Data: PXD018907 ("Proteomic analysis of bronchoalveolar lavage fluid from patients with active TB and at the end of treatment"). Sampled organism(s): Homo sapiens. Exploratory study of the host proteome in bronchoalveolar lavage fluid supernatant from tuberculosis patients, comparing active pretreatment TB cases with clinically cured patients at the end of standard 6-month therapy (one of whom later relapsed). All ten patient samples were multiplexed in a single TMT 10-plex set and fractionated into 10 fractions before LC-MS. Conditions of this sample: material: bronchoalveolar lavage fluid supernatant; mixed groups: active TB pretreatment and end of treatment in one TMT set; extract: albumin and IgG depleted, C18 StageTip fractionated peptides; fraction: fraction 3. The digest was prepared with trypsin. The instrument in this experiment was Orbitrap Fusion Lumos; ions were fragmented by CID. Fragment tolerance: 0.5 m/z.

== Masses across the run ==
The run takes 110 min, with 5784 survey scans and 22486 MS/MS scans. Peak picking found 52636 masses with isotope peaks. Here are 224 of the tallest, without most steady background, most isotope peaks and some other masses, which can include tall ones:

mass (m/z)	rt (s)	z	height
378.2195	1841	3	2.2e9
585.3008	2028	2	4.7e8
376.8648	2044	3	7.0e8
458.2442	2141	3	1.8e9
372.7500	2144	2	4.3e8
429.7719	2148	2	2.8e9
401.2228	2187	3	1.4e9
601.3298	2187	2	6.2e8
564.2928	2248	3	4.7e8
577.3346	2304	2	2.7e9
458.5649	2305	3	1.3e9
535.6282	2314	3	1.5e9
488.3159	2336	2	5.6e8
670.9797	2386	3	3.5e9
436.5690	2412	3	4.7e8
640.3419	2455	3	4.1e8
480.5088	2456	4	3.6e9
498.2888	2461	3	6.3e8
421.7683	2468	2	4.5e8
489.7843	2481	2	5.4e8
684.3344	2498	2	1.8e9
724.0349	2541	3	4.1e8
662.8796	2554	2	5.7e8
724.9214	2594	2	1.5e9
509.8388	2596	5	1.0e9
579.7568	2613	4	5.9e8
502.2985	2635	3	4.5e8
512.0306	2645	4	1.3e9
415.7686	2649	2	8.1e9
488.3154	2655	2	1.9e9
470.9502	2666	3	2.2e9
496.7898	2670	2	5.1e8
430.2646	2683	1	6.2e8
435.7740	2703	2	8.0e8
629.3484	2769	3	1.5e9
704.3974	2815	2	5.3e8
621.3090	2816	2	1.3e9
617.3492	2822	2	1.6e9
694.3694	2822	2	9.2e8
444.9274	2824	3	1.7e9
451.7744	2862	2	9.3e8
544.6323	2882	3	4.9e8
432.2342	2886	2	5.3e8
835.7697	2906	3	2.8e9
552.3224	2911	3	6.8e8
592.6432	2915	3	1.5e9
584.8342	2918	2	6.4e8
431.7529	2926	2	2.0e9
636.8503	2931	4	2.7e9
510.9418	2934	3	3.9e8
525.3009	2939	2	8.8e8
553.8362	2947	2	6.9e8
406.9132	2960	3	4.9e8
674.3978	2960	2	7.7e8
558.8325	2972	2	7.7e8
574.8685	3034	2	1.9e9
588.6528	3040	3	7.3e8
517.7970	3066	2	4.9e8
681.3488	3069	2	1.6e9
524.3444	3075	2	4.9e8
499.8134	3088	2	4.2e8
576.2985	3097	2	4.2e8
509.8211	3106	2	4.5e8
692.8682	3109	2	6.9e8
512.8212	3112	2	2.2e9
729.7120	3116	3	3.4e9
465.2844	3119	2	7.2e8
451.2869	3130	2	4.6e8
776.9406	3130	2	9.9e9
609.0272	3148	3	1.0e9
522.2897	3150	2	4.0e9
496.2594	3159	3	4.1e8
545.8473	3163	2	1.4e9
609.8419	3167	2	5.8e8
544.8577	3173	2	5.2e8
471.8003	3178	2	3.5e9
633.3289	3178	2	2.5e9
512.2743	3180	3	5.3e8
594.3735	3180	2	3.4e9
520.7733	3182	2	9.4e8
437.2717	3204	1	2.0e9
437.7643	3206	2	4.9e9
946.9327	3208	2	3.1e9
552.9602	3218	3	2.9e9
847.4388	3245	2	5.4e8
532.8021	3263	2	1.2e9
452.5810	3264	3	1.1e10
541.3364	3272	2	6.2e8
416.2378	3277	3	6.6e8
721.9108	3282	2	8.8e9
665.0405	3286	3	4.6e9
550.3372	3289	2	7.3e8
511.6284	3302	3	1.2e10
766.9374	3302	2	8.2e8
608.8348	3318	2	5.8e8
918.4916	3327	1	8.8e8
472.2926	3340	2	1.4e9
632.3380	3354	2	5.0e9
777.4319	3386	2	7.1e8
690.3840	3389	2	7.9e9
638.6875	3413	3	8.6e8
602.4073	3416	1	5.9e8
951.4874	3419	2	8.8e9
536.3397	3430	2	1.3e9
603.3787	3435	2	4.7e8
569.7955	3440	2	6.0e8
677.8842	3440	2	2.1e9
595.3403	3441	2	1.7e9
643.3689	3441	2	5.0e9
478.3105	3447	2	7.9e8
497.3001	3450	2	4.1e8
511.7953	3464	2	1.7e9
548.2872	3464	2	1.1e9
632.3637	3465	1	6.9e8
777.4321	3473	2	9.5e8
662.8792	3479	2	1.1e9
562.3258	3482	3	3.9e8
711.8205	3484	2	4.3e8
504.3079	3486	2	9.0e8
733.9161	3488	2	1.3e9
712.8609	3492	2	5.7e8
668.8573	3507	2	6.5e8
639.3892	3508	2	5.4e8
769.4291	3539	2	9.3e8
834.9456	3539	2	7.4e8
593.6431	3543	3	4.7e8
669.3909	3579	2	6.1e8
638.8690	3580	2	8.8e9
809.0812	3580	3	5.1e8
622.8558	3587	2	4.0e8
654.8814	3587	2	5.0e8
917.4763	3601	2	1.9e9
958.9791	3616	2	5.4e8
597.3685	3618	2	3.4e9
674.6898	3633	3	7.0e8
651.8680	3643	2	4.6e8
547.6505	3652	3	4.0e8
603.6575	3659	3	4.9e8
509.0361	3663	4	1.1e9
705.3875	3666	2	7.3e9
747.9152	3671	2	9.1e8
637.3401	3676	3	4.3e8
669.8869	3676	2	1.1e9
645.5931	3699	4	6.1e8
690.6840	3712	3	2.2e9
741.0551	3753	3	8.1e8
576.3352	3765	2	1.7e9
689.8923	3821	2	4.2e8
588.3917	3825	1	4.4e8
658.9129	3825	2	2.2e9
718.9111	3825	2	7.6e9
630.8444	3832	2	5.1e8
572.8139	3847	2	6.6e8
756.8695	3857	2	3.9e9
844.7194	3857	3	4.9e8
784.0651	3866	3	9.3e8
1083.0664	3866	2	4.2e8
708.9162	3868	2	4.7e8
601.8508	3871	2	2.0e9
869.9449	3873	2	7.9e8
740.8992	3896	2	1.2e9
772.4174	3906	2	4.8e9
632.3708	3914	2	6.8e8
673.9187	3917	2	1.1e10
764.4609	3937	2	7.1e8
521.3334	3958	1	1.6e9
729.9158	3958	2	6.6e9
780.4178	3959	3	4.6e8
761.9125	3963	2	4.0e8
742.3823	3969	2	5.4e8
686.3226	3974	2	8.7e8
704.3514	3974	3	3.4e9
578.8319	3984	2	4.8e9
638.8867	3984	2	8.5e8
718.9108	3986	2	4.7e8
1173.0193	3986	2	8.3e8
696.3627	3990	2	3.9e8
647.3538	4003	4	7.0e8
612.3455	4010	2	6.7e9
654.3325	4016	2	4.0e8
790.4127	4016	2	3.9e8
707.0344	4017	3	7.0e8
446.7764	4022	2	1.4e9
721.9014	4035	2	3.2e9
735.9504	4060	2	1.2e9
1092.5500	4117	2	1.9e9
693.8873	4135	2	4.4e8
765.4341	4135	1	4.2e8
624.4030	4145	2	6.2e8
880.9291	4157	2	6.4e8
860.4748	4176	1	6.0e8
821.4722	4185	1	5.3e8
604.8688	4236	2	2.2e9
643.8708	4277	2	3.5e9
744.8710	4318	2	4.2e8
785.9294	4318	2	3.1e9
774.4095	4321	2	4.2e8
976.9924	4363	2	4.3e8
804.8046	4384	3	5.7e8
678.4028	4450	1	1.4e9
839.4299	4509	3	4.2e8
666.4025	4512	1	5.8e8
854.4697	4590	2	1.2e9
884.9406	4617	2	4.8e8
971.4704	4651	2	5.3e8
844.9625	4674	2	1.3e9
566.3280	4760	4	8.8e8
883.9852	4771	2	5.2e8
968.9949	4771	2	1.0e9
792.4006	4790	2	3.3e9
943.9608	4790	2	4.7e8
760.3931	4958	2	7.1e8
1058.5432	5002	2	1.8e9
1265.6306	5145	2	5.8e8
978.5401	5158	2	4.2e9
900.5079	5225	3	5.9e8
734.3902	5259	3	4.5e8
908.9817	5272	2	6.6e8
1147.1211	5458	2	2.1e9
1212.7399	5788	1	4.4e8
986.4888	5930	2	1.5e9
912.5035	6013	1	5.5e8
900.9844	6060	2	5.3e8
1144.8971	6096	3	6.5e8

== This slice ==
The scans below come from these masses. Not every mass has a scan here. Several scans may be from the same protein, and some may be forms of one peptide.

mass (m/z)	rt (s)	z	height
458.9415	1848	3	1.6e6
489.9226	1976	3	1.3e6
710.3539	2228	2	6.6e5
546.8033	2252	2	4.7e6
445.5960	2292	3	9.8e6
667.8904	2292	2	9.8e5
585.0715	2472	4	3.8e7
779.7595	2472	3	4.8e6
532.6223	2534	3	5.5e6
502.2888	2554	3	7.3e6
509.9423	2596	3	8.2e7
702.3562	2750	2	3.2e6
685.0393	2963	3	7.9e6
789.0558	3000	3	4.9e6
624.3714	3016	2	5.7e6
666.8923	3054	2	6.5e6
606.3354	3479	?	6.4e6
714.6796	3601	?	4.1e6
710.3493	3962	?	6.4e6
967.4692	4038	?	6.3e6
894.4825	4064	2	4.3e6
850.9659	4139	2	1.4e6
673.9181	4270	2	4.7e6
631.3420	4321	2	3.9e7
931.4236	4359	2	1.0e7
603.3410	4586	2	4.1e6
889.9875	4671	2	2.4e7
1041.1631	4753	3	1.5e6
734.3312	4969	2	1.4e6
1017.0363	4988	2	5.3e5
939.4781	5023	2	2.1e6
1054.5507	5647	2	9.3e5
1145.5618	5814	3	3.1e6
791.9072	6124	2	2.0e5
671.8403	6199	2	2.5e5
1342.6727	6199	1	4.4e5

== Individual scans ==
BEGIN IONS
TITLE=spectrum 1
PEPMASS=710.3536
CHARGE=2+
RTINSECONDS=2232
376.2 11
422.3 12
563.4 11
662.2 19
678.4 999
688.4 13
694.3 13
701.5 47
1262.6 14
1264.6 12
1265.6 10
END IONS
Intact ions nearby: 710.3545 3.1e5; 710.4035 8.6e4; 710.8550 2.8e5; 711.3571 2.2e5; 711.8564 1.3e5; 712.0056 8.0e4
Matches: {"(tmt)-GYM(ox)EC(cam)SAK(tmt)": "75%", "other": "25%"}
Source protein: Transforming protein RhoA (RHOA, P61586), if the peptide is right
Peak assignments:
p-18^2	701.5
a2	422.3
y1	376.2

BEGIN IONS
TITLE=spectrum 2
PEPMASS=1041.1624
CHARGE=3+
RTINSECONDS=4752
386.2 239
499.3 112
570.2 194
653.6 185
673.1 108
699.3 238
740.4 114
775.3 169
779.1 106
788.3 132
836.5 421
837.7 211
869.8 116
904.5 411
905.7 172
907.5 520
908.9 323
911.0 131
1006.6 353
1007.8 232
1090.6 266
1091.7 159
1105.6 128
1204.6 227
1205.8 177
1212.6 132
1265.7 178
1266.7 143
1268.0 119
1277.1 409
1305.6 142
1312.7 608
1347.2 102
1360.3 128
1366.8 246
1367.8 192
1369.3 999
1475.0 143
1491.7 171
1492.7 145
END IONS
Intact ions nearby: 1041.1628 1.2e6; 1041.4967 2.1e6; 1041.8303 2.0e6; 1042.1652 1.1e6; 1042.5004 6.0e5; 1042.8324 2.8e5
Matches: {"(tmt)-TVSEEEWNTGETYTC(cam)VVAHEALPNR": "99%"}
Source protein: Immunoglobulin heavy constant mu (IGHM, P01871)
Peak assignments:
y8	907.5
y7	836.5
b6	904.5
y9	1006.6
y16^2	908.9
b7	1090.6
y12	1366.8
y3	386.2
y6	699.3
b8	1204.6
y5	570.2
y12 13C	1367.8
y11	1265.7
b8 13C	1205.8
b11	1491.7
b5	775.3
b7 13C	1091.7
b11 13C	1492.7
y11 13C	1266.7
b9	1305.6
y10	1105.6
y19^3	740.4
y4	499.3

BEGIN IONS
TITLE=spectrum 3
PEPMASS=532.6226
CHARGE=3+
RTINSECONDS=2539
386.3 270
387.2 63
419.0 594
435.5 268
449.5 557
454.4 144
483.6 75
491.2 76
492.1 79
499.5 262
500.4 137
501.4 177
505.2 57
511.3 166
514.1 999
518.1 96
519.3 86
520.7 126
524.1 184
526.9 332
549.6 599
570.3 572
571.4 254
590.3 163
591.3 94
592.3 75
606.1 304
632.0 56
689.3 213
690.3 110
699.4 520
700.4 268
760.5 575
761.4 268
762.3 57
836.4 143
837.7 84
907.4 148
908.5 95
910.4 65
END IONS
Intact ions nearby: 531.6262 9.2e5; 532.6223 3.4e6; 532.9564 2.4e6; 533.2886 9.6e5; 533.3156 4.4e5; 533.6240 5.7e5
Compared with scan 2, the neutral mass is about 1525.62 Da lighter. Recurring here: that scan's y3, y4, y5, y6, y7 and y8.
Matches: {"(tmt)-TC(cam)VVAHEALPNR": "99%"}
Source protein: Immunoglobulin heavy constant mu (IGHM, P01871) (or a close relative)
Peak assignments:
b7^2	514.1
b8^2	549.6
y7^2	419.0
b5	760.5
y5	570.3
b6^2	449.5
y6	699.4
p-18^3	526.9
b9^2	606.1
y3	386.3
y6 13C	700.4
b5 13C	761.4
y4	499.5
y5 13C	571.4
b4	689.3
b3	590.3
y8	907.4
y8^2	454.4
y7	836.4
b4 13C	690.3
y8 13C	908.5
b2	491.2
y3 13C	387.2

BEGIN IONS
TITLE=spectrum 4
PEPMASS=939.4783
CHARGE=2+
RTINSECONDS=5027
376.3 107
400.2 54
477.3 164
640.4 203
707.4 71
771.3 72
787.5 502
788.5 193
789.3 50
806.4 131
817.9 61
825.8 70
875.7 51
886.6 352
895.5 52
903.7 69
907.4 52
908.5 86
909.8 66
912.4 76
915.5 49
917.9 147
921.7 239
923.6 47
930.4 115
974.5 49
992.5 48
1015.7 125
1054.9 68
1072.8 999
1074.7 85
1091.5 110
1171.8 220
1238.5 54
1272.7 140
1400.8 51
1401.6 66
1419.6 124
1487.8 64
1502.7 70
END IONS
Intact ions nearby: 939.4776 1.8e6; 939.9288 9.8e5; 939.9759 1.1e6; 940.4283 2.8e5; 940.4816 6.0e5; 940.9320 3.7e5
Matches: {"NEFSQTVGEVFYTK(tmt)": "99%"}
Source protein: Choline transporter-like protein 4 (SLC44A4, Q53GD3)
Peak assignments:
y7	1072.8
y4	787.5
y5	886.6
y8	1171.8
y3	640.4
y2	477.3
y9	1272.7
b7	806.4
y6	1015.7
p-18^2	930.4
b10	1091.5
y1	376.3
b10-17	1074.7
b6	707.4
b13	1502.7
b12	1401.6
y11	1487.8
y12^2	817.9
b11	1238.5
y10	1400.8
b9-18	974.5
b9	992.5

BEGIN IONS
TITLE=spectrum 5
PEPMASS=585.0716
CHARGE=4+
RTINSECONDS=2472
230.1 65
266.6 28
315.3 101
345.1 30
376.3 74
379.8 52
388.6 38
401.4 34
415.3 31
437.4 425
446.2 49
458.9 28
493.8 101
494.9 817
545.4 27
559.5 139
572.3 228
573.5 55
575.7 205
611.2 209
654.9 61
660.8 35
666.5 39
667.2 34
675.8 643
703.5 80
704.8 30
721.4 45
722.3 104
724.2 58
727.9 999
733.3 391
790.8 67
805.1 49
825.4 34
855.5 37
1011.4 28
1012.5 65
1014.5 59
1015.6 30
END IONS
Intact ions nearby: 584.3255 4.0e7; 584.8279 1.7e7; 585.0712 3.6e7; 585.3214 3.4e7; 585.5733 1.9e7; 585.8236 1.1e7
Matches: {"(tmt)-QRDEDDEAYGK(tmt)PVK(tmt)": "99%"}
Source protein: Choline transporter-like protein 4 (SLC44A4, Q53GD3)
Peak assignments:
b6^2	494.9
y8^2	675.8
b5^2	437.4
y9^2	733.3
y3	572.3
y7^2	611.2
y6^2	575.7
b7^2	559.5
b3^2	315.3
y5^2	493.8
y1	376.3
y10^2	790.8
y3 13C	573.5
b4^2	379.8
b10^2	704.8

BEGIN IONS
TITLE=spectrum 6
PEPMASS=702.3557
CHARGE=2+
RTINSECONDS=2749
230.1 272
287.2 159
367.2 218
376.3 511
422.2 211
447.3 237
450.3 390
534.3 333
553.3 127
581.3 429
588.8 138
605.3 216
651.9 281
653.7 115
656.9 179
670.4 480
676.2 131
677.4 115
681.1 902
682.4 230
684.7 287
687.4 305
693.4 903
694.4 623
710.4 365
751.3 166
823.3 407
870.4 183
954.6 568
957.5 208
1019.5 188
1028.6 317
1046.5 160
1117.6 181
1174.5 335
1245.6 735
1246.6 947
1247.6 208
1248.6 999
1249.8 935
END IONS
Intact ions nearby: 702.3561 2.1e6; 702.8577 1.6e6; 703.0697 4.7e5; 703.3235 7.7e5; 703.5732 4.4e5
Matches: {"(tmt)-GYMEC(cam)SAK(tmt)": "99%"}
Source protein: Transforming protein RhoA (RHOA, P61586)
Peak assignments:
p-18^2	693.4
y4	694.4
y6	954.6
y1	376.3
b3	581.3
y5	823.3
b2	450.3
b4	710.4
y3	534.3
b7	1028.6
y2	447.3
a4	682.4
a2	422.2
b6	957.5
b5	870.4
y7	1117.6
b1	287.2
a3	553.3

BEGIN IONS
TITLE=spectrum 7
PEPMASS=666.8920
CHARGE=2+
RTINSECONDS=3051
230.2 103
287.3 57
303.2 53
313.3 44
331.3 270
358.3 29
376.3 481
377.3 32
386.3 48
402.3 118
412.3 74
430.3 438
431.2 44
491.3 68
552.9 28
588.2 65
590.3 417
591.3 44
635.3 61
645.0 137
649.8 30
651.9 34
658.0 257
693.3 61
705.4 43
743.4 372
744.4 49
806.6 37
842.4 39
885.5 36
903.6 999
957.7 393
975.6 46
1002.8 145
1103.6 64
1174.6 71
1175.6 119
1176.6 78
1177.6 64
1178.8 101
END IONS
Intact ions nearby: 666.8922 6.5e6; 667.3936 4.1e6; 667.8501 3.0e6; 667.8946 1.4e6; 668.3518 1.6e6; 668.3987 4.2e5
Matches: {"(tmt)-TVPTDVDK(tmt)": "99%"}
Source protein: Inorganic pyrophosphatase (PPA1, Q15181)
Peak assignments:
y6	903.6
y1	376.3
b2	430.3
y3	590.3
b7	957.7
b5	743.4
b1	331.3
p-18^2	658.0
a2	402.3
b2-18	412.3
y2	491.3
a1	303.2
b5 13C	744.4
b2 13C	431.2
y3 13C	591.3
y4	705.4
b6	842.4
y5	806.6
y6-18	885.5
y1 13C	377.3
y1-18	358.3

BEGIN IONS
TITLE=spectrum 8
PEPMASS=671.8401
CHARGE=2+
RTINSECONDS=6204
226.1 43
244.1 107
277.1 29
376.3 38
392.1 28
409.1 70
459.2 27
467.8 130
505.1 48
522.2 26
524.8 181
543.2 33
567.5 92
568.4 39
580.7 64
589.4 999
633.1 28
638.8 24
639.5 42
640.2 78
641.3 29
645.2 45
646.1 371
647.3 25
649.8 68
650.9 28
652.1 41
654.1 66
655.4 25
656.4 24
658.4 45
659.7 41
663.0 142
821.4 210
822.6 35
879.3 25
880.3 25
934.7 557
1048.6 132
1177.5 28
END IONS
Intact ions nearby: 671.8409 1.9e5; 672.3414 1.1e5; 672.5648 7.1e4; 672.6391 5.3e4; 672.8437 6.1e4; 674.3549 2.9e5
Matches: {"(tmt)-AIEDYINEF": "99%"}
Source protein: Complement component C9 (C9, P02748)
Peak assignments:
b6	934.7
b5	821.4
p-18^2	663.0
b7	1048.6
y3	409.1
y4-17	505.1
b4	658.4
b3	543.2
y2-18	277.1
b8	1177.5
y3-17	392.1
y4	522.2

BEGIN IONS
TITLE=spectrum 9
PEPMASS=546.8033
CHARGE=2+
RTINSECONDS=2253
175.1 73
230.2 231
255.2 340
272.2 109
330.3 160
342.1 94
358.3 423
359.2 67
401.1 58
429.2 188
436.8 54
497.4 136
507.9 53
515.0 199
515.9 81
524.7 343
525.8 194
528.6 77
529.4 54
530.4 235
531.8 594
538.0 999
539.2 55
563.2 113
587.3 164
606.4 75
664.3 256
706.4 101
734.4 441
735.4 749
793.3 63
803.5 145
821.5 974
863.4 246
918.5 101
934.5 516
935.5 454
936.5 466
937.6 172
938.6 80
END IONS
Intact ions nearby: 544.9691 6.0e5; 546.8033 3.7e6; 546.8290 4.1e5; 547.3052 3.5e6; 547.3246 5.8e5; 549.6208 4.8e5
Matches: {"(tmt)-QATGFSPR": "99%"}
Source protein: Immunoglobulin heavy constant mu (IGHM, P01871) (or a close relative)
Peak assignments:
p-18^2	538.0
b6	821.5
y7	735.4
b5	734.4
b1	358.3
y2-17	255.2
y6	664.3
b3	530.4
b2	429.2
b4	587.3
a1	330.3
y5	563.2
y2	272.2
a5	706.4
b7	918.5
y3-17	342.1
y1	175.1
a2	401.1

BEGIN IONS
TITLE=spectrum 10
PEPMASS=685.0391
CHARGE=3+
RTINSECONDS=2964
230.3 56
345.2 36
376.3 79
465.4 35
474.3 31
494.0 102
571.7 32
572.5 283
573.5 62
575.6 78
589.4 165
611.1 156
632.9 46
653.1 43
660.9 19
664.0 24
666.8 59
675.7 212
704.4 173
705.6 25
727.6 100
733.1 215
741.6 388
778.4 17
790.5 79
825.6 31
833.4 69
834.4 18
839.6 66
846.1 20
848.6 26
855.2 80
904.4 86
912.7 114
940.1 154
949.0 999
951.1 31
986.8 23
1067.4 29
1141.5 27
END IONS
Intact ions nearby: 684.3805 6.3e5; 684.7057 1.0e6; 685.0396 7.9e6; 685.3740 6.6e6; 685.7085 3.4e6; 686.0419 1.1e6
Compared with scan 5, the neutral mass is about 284.16 Da lighter. Shared peaks include scan 5's y1, y3, y5^2, y6^2, y7^2, y8^2 and y9^2.
Matches: {"(tmt)-DEDDEAYGK(tmt)PVK(tmt)": "99%"}
Source protein: Choline transporter-like protein 4 (SLC44A4, Q53GD3)
Peak assignments:
b9^2	741.6
y3	572.5
y9^2	733.1
y8^2	675.7
b4	704.4
b3	589.4
y7^2	611.1
y4-17	912.7
y5^2	494.0
b6	904.4
y11^2	855.2
y1	376.3
y6^2	575.6
b5	833.4
b11^2	839.6
y3 13C	573.5
b1	345.2
y4^2	465.4
b2	474.3
b7	1067.4
b4 13C	705.6
y5	986.8
b5 13C	834.4

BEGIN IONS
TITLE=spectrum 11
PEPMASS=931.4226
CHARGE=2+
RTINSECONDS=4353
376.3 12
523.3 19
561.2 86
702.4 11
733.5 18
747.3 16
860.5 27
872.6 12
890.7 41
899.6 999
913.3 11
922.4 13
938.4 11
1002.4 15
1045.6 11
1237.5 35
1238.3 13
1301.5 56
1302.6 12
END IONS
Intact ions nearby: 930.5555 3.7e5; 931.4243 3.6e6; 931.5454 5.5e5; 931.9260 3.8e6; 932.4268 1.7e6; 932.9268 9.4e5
Matches: {"(tmt)-ESDWLGQSM(ox)FTC(cam)R": "90%"}
Source protein: Immunoglobulin heavy constant mu (IGHM, P01871)
Peak assignments:
b6-18	899.6
b3	561.2
y10	1301.5
b5	860.5
b4	747.3
y10 13C	1302.6
b7	1045.6

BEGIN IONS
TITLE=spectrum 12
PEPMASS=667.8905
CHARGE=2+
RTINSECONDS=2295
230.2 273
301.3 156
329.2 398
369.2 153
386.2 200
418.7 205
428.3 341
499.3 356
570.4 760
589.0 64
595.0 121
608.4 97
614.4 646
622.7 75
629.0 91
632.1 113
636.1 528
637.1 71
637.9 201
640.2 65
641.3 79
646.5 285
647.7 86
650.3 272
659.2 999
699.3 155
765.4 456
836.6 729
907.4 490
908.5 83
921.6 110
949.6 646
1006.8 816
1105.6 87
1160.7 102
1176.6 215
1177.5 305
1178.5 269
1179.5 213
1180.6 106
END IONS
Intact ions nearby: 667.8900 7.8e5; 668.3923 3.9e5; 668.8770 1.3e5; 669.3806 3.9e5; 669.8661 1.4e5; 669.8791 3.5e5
Against scan 3, the neutral mass is about 261.08 Da lighter. Recurring here: scan 3's y3, y4, y5, y6 and y8. Shifted by that mass: scan 3's b3 to 329.2 (b1 here), b4 to 428.3 (b2 here).
Matches: {"(tmt)-VVAHEALPNR": "99%"}
Source protein: Immunoglobulin heavy constant mu (IGHM, P01871) (or a close relative)
Peak assignments:
p-18^2	659.2
y5	570.4
y7 or b6	836.6
b7	949.6
y8	907.4
b5	765.4
b1	329.2
y4	499.3
b2	428.3
y7^2 or b6^2	418.7
y3	386.2
a1	301.3
y6	699.3
y3-17	369.2
b9	1160.7
a4	608.4
y8 13C	908.5

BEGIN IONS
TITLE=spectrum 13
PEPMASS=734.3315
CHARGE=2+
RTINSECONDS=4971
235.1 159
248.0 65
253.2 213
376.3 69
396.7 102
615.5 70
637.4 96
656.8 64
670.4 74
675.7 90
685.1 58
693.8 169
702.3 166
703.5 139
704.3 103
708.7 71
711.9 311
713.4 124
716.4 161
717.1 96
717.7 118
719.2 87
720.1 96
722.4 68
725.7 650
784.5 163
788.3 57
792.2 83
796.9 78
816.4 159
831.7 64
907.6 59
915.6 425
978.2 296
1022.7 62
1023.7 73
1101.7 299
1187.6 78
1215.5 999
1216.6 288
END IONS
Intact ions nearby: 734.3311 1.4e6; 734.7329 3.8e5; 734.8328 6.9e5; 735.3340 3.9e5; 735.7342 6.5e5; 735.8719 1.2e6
Matches: {"(tmt)-DYEFMWNPH": "98%"}
Source protein: Creatine kinase B-type (CKB, P12277)
Peak assignments:
b7	1215.5
p-18^2	725.7
b5	915.6
b6	1101.7
b7 13C	1216.6
y2	253.2
b4	784.5
y2-18	235.1
b3	637.4
a7	1187.6
y6	831.7

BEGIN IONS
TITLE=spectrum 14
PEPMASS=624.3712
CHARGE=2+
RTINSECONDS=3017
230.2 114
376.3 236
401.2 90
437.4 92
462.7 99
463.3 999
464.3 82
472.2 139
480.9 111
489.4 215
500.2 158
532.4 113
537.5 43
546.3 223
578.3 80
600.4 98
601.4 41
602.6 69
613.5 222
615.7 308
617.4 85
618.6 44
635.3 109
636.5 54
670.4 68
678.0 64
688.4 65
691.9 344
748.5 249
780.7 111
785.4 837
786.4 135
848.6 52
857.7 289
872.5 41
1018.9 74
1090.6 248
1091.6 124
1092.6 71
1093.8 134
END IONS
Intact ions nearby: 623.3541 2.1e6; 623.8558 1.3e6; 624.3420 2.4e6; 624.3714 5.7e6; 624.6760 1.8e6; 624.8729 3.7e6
Matches: {"(tmt)-GNVLGN(deam)SK(tmt)": "99%"}
Source protein: Golgi membrane protein 1 (GOLM1, Q8NBJ4)
Peak assignments:
y2	463.3
b6	785.4
p-18^2	615.7
y5	748.5
y1	376.3
b4	613.5
b3	500.2
a3 or y7-18^2	472.2
b6 13C	786.4
y4	635.3
b2	401.2
y4-18	617.4
y2 13C	464.3
y3	578.3
b5	670.4
y4 13C	636.5
y4-18 13C	618.6
b7	872.5

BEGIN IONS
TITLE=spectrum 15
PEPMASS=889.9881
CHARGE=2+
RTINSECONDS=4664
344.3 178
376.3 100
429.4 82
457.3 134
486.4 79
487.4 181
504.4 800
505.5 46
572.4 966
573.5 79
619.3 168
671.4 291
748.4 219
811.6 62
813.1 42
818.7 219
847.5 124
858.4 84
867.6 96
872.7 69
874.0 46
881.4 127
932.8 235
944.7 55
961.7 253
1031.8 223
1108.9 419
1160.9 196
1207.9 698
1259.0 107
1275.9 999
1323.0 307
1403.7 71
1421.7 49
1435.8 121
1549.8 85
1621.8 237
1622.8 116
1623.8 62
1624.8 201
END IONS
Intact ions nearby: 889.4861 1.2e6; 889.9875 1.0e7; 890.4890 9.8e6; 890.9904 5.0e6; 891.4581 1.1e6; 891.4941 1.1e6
Matches: {"(tmt)-NIDVFNVEDQK(tmt)": "99%"}
Source protein: Golgi membrane protein 1 (GOLM1, Q8NBJ4)
Peak assignments:
b9	1275.9
b3	572.4
y2	504.4
y8	1207.9
y7	1108.9
y9	1323.0
b4	671.4
y6	961.7
b6	932.8
b7	1031.8
y4	748.4
b5	818.7
b8	1160.9
y2-17	487.4
b1	344.3
y3	619.3
b2	457.3
p-18^2	881.4
y5	847.5
y10	1435.8
y1	376.3
a2	429.4
b3 13C	573.5
y2-18	486.4
b10	1403.7
y6-17	944.7
y2 13C	505.5

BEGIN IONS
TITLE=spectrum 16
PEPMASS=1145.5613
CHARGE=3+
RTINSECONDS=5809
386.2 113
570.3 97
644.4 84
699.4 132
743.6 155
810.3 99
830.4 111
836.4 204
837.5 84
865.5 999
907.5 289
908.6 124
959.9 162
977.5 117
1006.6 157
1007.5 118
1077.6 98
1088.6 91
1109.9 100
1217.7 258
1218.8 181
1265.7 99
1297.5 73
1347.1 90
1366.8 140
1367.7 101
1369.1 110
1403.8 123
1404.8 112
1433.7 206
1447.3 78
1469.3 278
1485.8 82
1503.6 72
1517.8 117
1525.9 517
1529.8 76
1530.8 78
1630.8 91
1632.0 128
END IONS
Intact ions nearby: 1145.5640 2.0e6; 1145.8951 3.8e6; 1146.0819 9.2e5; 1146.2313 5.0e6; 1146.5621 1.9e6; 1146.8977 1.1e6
Against scan 2, this peptide measures about 313.20 Da heavier. The peaks in common include that scan's y3, y5, y6, y7, y8, y9, y11 and y12. Shifted by that mass: scan 2's b5 to 1088.6 (b8 here), b6 to 1217.7 (b9 here), b7 to 1403.8 (b10 here), b8 to 1517.8 (b11 here).
Matches: {"(tmt)-SILTVSEEEWNTGETYTC(cam)VVAHEALPNR": "99%"}
Source protein: Immunoglobulin heavy constant mu (IGHM, P01871)
Peak assignments:
y8	907.5
b9	1217.7
y7	836.4
b9 13C	1218.8
y17^2	959.9
y9	1006.6
b5	743.6
y12	1366.8
y6	699.4
y8 13C	908.6
b10	1403.8
y9 13C	1007.5
b11	1517.8
y3	386.2
b10 13C	1404.8
b22^2	1369.1
y12 13C	1367.7
y19^2	1109.9
y11	1265.7
y5	570.3
b8	1088.6
y14	1630.8
b4	644.4
y7 13C	837.5
y13 13C	1530.8
y13	1529.8
y26^2	1503.6

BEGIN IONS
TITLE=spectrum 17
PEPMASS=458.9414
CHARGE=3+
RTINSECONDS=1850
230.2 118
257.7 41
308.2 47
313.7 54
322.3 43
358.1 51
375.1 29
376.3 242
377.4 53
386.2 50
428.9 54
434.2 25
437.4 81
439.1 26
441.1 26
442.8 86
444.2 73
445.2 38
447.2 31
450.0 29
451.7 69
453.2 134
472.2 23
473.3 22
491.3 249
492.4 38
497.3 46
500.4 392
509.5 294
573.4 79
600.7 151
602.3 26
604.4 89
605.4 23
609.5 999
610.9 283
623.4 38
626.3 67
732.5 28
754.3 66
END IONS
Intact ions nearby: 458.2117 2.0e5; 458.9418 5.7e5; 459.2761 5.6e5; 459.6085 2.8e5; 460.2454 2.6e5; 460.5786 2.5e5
Matches: {"(tmt)-QREQLDK(tmt)": "99%"}
Source protein: Golgi membrane protein 1 (GOLM1, Q8NBJ4)
Peak assignments:
b6^2	500.4
y6^2	509.5
y2	491.3
y1	376.3
p-18^3	453.2
y3	604.4
b5^2	442.8
y1 13C	377.4
b4^2	386.2
b2-17	497.3
y2 13C	492.4
y4	732.5
y3 13C	605.4

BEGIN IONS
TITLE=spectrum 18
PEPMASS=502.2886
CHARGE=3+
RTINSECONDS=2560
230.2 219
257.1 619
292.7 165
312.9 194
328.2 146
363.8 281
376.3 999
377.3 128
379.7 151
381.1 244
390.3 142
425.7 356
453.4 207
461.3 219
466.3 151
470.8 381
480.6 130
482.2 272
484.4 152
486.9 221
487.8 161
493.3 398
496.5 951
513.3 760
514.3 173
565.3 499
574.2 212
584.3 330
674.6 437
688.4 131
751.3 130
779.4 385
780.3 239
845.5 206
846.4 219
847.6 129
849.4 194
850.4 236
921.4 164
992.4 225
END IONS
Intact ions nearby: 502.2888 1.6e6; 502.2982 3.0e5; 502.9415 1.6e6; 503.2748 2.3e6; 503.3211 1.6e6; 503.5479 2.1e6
Matches: {"(tmt)-YAVSEAAAHK(tmt)": "99%"}
Source protein: Ficolin-3 (FCN3, O75636)
Peak assignments:
y1	376.3
p-18^3	496.5
y2	513.3
y2^2	257.1
b9^2	565.3
b5	779.4
b6^2	425.7
y3	584.3
y5^2	363.8
b5 13C	780.3
b6	850.4
b8	992.4
b7^2	461.3
y2 13C	514.3
y3^2	292.7
b7	921.4
y4^2	328.2
b5^2	390.3
y1 13C	377.3

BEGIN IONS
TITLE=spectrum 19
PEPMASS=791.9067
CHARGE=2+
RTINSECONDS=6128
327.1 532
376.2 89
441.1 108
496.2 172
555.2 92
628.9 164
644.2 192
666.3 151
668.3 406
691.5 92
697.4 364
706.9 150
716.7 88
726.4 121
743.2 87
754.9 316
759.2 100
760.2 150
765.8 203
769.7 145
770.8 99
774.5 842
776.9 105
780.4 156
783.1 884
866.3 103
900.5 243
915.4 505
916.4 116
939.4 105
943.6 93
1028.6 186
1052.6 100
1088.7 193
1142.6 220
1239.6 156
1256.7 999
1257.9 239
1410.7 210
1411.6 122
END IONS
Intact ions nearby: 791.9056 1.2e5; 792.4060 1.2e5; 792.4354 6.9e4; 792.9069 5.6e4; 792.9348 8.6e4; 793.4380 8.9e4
Matches: {"(tmt)-DWIDGVLNNPGPG": "99%"}
Source protein: Azurocidin (AZU1, P20160)
Peak assignments:
b9	1256.7
p-18^2	783.1
y4	327.1
b6	915.4
y7	668.3
b9 13C	1257.9
b8	1142.6
b11	1410.7
b3	644.2
b7	1028.6
b9-17	1239.6
b11 13C	1411.6
b6 13C	916.4
y5	441.1
y10	939.4
y11	1052.6
y6	555.2

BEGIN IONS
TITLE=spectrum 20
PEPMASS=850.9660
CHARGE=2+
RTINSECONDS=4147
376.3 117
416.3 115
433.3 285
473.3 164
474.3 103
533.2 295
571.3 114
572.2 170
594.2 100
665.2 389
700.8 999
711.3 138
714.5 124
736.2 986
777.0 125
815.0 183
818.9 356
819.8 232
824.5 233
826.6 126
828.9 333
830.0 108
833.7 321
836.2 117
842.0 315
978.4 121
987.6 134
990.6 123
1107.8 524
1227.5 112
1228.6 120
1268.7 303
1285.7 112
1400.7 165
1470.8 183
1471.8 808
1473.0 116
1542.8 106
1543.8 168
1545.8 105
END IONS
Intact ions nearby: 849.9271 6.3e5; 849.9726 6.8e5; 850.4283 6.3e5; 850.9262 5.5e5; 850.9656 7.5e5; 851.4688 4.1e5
Matches: {"(tmt)-ADGQIYIYDGK(tmt)": "99%"}
Source protein: WD repeat-containing protein 1 (WDR1, O75083)
Peak assignments:
y10^2	700.8
p-18^2	842.0
b9	1268.7
y2	433.3
y5	824.5
y10	1400.7
b3	473.3
y4	711.3
y6	987.6
b5	714.5
b7	990.6
y8	1228.6
y1	376.3
b2	416.3
y9	1285.7

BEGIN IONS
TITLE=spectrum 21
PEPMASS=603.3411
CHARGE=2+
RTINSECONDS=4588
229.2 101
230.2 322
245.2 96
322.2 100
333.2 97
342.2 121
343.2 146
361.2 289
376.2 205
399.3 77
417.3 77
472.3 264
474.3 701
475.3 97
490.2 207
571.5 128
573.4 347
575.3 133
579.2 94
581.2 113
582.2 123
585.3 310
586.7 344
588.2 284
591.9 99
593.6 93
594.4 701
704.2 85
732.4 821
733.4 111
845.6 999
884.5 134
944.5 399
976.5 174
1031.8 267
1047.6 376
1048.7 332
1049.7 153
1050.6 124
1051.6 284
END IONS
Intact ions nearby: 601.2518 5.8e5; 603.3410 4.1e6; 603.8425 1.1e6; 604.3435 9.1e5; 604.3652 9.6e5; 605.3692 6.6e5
Matches: {"(tmt)-MLEELVSR": "95%"}
Source protein: TBC1 domain family member 22A (TBC1D22A, Q8WUA7)
Peak assignments:
y7	845.6
y6	732.4
y4 or b2	474.3
p-18^2	594.4
b6	944.5
b3-18	585.3
b1 or y3	361.2
y3-18	343.2
a3	575.3
y6 13C	733.4
a1	333.2
y2-17	245.2

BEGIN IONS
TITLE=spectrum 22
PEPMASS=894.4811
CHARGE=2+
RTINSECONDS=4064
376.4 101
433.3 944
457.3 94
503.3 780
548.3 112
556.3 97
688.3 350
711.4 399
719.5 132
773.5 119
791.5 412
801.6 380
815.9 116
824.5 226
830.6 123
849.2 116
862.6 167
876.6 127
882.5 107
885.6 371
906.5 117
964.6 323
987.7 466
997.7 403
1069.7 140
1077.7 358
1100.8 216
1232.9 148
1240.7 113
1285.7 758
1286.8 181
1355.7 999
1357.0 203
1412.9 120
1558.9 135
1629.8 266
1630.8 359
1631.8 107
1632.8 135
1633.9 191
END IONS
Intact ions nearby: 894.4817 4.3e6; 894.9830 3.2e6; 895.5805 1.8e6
Against scan 20, this peptide measures about 87.03 Da heavier. Shared peaks include scan 20's y1, y2, y4, y5, y6 and y9. Moved by the same mass: scan 20's b2 to 503.3 (b3 here), b5 to 801.6 (b6 here), b7 to 1077.7 (b8 here), b9 to 1355.7 (b10 here).
Matches: {"(tmt)-SADGQIYIYDGK(tmt)": "99%"}
Source protein: WD repeat-containing protein 1 (WDR1, O75083)
Peak assignments:
b10	1355.7
y2	433.3
b3	503.3
y9	1285.7
y6	987.7
y4	711.4
b6	801.6
p-18^2	885.6
b8	1077.7
b5	688.3
b7	964.6
y5	824.5
y7	1100.8
y9 13C	1286.8
b11	1412.9
a6	773.5
b9	1240.7
y3	548.3
y1	376.4

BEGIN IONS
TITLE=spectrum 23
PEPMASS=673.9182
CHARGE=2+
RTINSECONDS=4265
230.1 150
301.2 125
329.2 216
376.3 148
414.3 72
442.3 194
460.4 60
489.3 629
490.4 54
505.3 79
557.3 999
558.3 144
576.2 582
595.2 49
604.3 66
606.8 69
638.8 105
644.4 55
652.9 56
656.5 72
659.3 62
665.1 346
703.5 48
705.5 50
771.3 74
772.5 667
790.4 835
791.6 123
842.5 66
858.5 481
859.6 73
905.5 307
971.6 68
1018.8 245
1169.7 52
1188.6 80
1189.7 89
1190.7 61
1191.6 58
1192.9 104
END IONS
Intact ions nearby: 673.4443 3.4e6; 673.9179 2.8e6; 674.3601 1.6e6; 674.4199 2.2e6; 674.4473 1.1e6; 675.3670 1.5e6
Matches: {"(tmt)-VIN(deam)SVDIK(tmt)": "99%"}
Source protein: WD repeat-containing protein 1 (WDR1, O75083)
Peak assignments:
b3	557.3
y5	790.4
y2	489.3
b6	858.5
p-18^2	665.1
y6	905.5
b1	329.2
b2	442.3
y1	376.3
b3 13C	558.3
a1	301.2
y5 13C	791.6
b6 13C	859.6
a2	414.3
b7	971.6
y3	604.3
b4	644.4
y2 13C	490.4
y4	703.5

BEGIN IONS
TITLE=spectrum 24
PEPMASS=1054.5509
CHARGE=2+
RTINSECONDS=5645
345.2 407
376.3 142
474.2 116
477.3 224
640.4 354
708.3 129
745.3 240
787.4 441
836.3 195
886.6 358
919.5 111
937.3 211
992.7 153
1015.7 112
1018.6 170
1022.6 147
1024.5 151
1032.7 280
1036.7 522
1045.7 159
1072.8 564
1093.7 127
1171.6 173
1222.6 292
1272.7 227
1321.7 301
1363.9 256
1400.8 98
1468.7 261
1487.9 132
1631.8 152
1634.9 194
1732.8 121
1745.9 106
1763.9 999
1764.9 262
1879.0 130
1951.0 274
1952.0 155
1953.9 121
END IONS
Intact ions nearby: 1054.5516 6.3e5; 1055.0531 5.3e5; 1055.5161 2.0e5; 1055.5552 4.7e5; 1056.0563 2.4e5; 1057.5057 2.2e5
Relative to scan 4, the neutral mass is about 230.15 Da heavier. Shared peaks include scan 4's y4, y5, y6, y7, y8, y9, y10 and y11. Shifted by that mass: scan 4's b6 to 937.3, b7 to 1036.7, b9 to 1222.6, b10 to 1321.7, b11 to 1468.7.
Matches: {"(tmt)-N(deam)EFSQTVGEVFYTK(tmt)": "99%"}
Source protein: Choline transporter-like protein 4 (SLC44A4, Q53GD3)
Peak assignments:
y13	1763.9
y7	1072.8
b7	1036.7
y4	787.4
b1	345.2
y5	886.6
y3	640.4
b10	1321.7
b9	1222.6
y13 13C	1764.9
b11	1468.7
y9	1272.7
y2	477.3
b6	937.3
b5	836.3
y12	1634.9
y8	1171.6
b7-18	1018.6
p-18^2	1045.7
b12	1631.8
y1	376.3
y11	1487.9
b4	708.3
b13	1732.8
b2	474.2
y6	1015.7
b6-18	919.5
y13-18	1745.9
y10	1400.8

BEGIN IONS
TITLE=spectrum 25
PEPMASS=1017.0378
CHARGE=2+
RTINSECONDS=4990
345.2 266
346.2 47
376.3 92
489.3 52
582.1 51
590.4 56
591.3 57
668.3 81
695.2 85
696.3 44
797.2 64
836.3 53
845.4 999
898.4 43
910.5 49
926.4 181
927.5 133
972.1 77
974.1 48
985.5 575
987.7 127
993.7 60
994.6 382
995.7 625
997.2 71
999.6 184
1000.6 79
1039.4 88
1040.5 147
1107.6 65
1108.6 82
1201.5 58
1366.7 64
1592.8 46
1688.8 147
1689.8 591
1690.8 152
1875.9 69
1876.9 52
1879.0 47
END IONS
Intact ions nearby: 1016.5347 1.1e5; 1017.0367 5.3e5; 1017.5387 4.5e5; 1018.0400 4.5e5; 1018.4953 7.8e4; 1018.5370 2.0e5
Matches: {"(tmt)-DPPEEEIPFC(cam)TLK(tmt)": "99%"}
Source protein: Ubiquitin-like modifier-activating enzyme 6 (UBA6, A0AVT1)
Peak assignments:
y12^2	845.4
y6	994.6
b1	345.2
b6	926.4
y12	1688.8
b6 13C	927.5
y1	376.3
b7	1039.4
a8	1108.6
b4	668.3
y7	1107.6
y3	590.4
y2	489.3
a6	898.4

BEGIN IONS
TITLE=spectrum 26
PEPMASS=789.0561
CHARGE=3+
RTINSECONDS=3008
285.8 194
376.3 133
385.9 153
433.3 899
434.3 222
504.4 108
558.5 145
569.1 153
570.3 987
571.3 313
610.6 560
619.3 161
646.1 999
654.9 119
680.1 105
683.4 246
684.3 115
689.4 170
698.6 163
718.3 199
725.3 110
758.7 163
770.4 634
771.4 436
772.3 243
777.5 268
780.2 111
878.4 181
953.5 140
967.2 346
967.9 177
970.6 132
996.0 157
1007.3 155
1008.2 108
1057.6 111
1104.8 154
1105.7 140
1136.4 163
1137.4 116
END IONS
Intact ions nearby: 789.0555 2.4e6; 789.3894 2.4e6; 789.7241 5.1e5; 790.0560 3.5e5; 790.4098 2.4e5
Matches: {"(tmt)-AEQC(cam)C(cam)EETASSISLHGK(tmt)": "99%"}
Source protein: Complement component C9 (C9, P02748)
Peak assignments:
y15^3 or b9-18^2	646.1
y3	570.3
y2	433.3
y5	770.4
b15^2	967.2
y3 13C	571.3
y4	683.4
y2 13C	434.3
b4	718.3
y3^2	285.8
b5	878.4
b10^2	698.6
b7	1136.4
b8^2	619.3
b6	1007.3
y5^2	385.9
y7-17	953.5
y1	376.3
y7	970.6
b9^2	654.9
b7 13C	1137.4
y4 13C	684.3
y8	1057.6
b6 13C	1008.2
y11^2	680.1

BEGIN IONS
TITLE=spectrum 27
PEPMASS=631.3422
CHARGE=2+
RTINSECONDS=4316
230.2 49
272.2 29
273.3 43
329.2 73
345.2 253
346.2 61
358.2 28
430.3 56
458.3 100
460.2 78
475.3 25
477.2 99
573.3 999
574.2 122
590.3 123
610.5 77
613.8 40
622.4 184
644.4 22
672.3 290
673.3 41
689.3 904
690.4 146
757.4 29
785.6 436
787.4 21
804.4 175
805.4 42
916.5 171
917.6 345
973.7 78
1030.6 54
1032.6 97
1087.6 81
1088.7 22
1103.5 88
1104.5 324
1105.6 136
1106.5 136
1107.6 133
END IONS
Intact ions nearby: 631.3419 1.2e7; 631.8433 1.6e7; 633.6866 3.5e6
Matches: {"(tmt)-DIDVIMGGGR": "99%"}
Source protein: Alkaline phosphatase, tissue-nonspecific isozyme (ALPL, P05186)
Peak assignments:
b3	573.3
y7	689.3
b5	785.6
y9	917.6
b4 or y7-17	672.3
b1	345.2
p-18^2	622.4
y8	804.4
b6	916.5
y7 13C	690.4
y6	590.3
b3 13C	574.2
b2	458.3
y5	477.2
b9	1087.6
y5-17	460.2
b7	973.7
y4-17	329.2
y4	346.2
a2	430.3
b8	1030.6
y8 13C	805.4
y3-17	272.2
a5	757.4
a4	644.4
b9 13C	1088.7
y8-17	787.4

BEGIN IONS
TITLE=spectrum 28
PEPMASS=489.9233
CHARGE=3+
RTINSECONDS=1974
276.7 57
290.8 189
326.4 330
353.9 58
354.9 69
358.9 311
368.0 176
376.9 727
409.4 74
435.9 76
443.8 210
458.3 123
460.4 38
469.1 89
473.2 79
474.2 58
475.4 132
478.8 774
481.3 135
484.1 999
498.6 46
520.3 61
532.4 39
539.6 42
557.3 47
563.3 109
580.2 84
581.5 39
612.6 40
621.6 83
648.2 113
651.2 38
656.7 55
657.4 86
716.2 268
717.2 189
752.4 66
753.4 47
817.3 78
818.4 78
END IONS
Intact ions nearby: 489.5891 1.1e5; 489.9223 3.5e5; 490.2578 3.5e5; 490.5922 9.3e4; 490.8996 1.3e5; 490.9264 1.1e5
Matches: {"(tmt)-VNHATPSAAYAH": "98%"}
Source protein: Alkaline phosphatase, tissue-nonspecific isozyme (ALPL, P05186)
Peak assignments:
p-18^3	484.1
b5^2	376.9
b4^2	326.4
y7^2	358.9
y7	716.2
b3^2	290.8
b3-17	563.3
b7^2	469.1
b3	580.2
b10^2	621.6
y8	817.3
b5	752.4
b11^2	656.7
y5	532.4
b4	651.2

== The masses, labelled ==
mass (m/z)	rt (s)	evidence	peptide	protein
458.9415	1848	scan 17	(tmt)-QREQLDK(tmt)	GOLM1
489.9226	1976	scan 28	(tmt)-VNHATPSAAYAH	ALPL
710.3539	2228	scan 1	(tmt)-GYM(ox)EC(cam)SAK(tmt) (uncertain)	RHOA, if the peptide is right
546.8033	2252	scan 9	(tmt)-QATGFSPR	IGHM (or a close relative)
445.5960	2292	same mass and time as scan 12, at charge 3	(tmt)-VVAHEALPNR	IGHM (or a close relative)
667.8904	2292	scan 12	(tmt)-VVAHEALPNR	IGHM (or a close relative)
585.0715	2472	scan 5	(tmt)-QRDEDDEAYGK(tmt)PVK(tmt)	SLC44A4
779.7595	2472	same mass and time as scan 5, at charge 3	(tmt)-QRDEDDEAYGK(tmt)PVK(tmt)	SLC44A4
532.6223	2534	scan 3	(tmt)-TC(cam)VVAHEALPNR	IGHM (or a close relative)
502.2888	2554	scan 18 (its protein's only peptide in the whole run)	(tmt)-YAVSEAAAHK(tmt)	FCN3 (rests on one peptide)
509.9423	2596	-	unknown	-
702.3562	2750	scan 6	(tmt)-GYMEC(cam)SAK(tmt)	RHOA
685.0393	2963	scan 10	(tmt)-DEDDEAYGK(tmt)PVK(tmt)	SLC44A4
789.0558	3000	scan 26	(tmt)-AEQC(cam)C(cam)EETASSISLHGK(tmt)	C9
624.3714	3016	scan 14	(tmt)-GNVLGN(deam)SK(tmt)	GOLM1
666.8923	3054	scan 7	(tmt)-TVPTDVDK(tmt)	PPA1
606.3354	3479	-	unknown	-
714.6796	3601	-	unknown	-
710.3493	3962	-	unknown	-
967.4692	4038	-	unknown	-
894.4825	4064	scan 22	(tmt)-SADGQIYIYDGK(tmt)	WDR1
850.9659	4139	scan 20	(tmt)-ADGQIYIYDGK(tmt)	WDR1
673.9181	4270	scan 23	(tmt)-VIN(deam)SVDIK(tmt)	WDR1
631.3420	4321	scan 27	(tmt)-DIDVIMGGGR	ALPL
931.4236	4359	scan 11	(tmt)-ESDWLGQSM(ox)FTC(cam)R	IGHM
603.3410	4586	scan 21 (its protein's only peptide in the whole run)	(tmt)-MLEELVSR	TBC1D22A (rests on one peptide)
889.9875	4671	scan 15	(tmt)-NIDVFNVEDQK(tmt)	GOLM1
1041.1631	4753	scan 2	(tmt)-TVSEEEWNTGETYTC(cam)VVAHEALPNR	IGHM
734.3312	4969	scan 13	(tmt)-DYEFMWNPH	CKB
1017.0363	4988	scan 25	(tmt)-DPPEEEIPFC(cam)TLK(tmt)	UBA6
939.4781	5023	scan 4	NEFSQTVGEVFYTK(tmt)	SLC44A4
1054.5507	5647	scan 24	(tmt)-N(deam)EFSQTVGEVFYTK(tmt)	SLC44A4
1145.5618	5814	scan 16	(tmt)-SILTVSEEEWNTGETYTC(cam)VVAHEALPNR	IGHM
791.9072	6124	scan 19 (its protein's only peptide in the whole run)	(tmt)-DWIDGVLNNPGPG	AZU1 (rests on one peptide)
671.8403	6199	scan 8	(tmt)-AIEDYINEF	C9
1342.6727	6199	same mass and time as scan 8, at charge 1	(tmt)-AIEDYINEF	C9

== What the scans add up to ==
- Scans 2, 3, 9, 11, 12 and 16: 6 peptides of Immunoglobulin heavy constant mu (IGHM, P01871). These scans cover residues 135-142, 186-198 and 396-423 of its 474 residues. 3 of the peptides could also come from a close relative.
- Scans 4, 5, 10 and 24: 3 peptides of Choline transporter-like protein 4 (SLC44A4, Q53GD3). These scans cover residues 5-18 and 130-143 of its 710 residues.
- Scans 8 and 26: 2 peptides of Complement component C9 (C9, P02748). These scans cover residues 251-267 and 497-505 of its 559 residues.
- Scans 14, 15 and 17: 3 peptides of Golgi membrane protein 1 (GOLM1, Q8NBJ4). These scans cover residues 77-83, 225-232 and 374-384 of its 401 residues.
- Scans 20, 22 and 23: 3 peptides of WD repeat-containing protein 1 (WDR1, O75083). These scans cover residues 148-155 and 208-219 of its 606 residues.
- Scans 27 and 28: 2 peptides of Alkaline phosphatase, tissue-nonspecific isozyme (ALPL, P05186). These scans cover residues 169-180 and 214-223 of its 524 residues.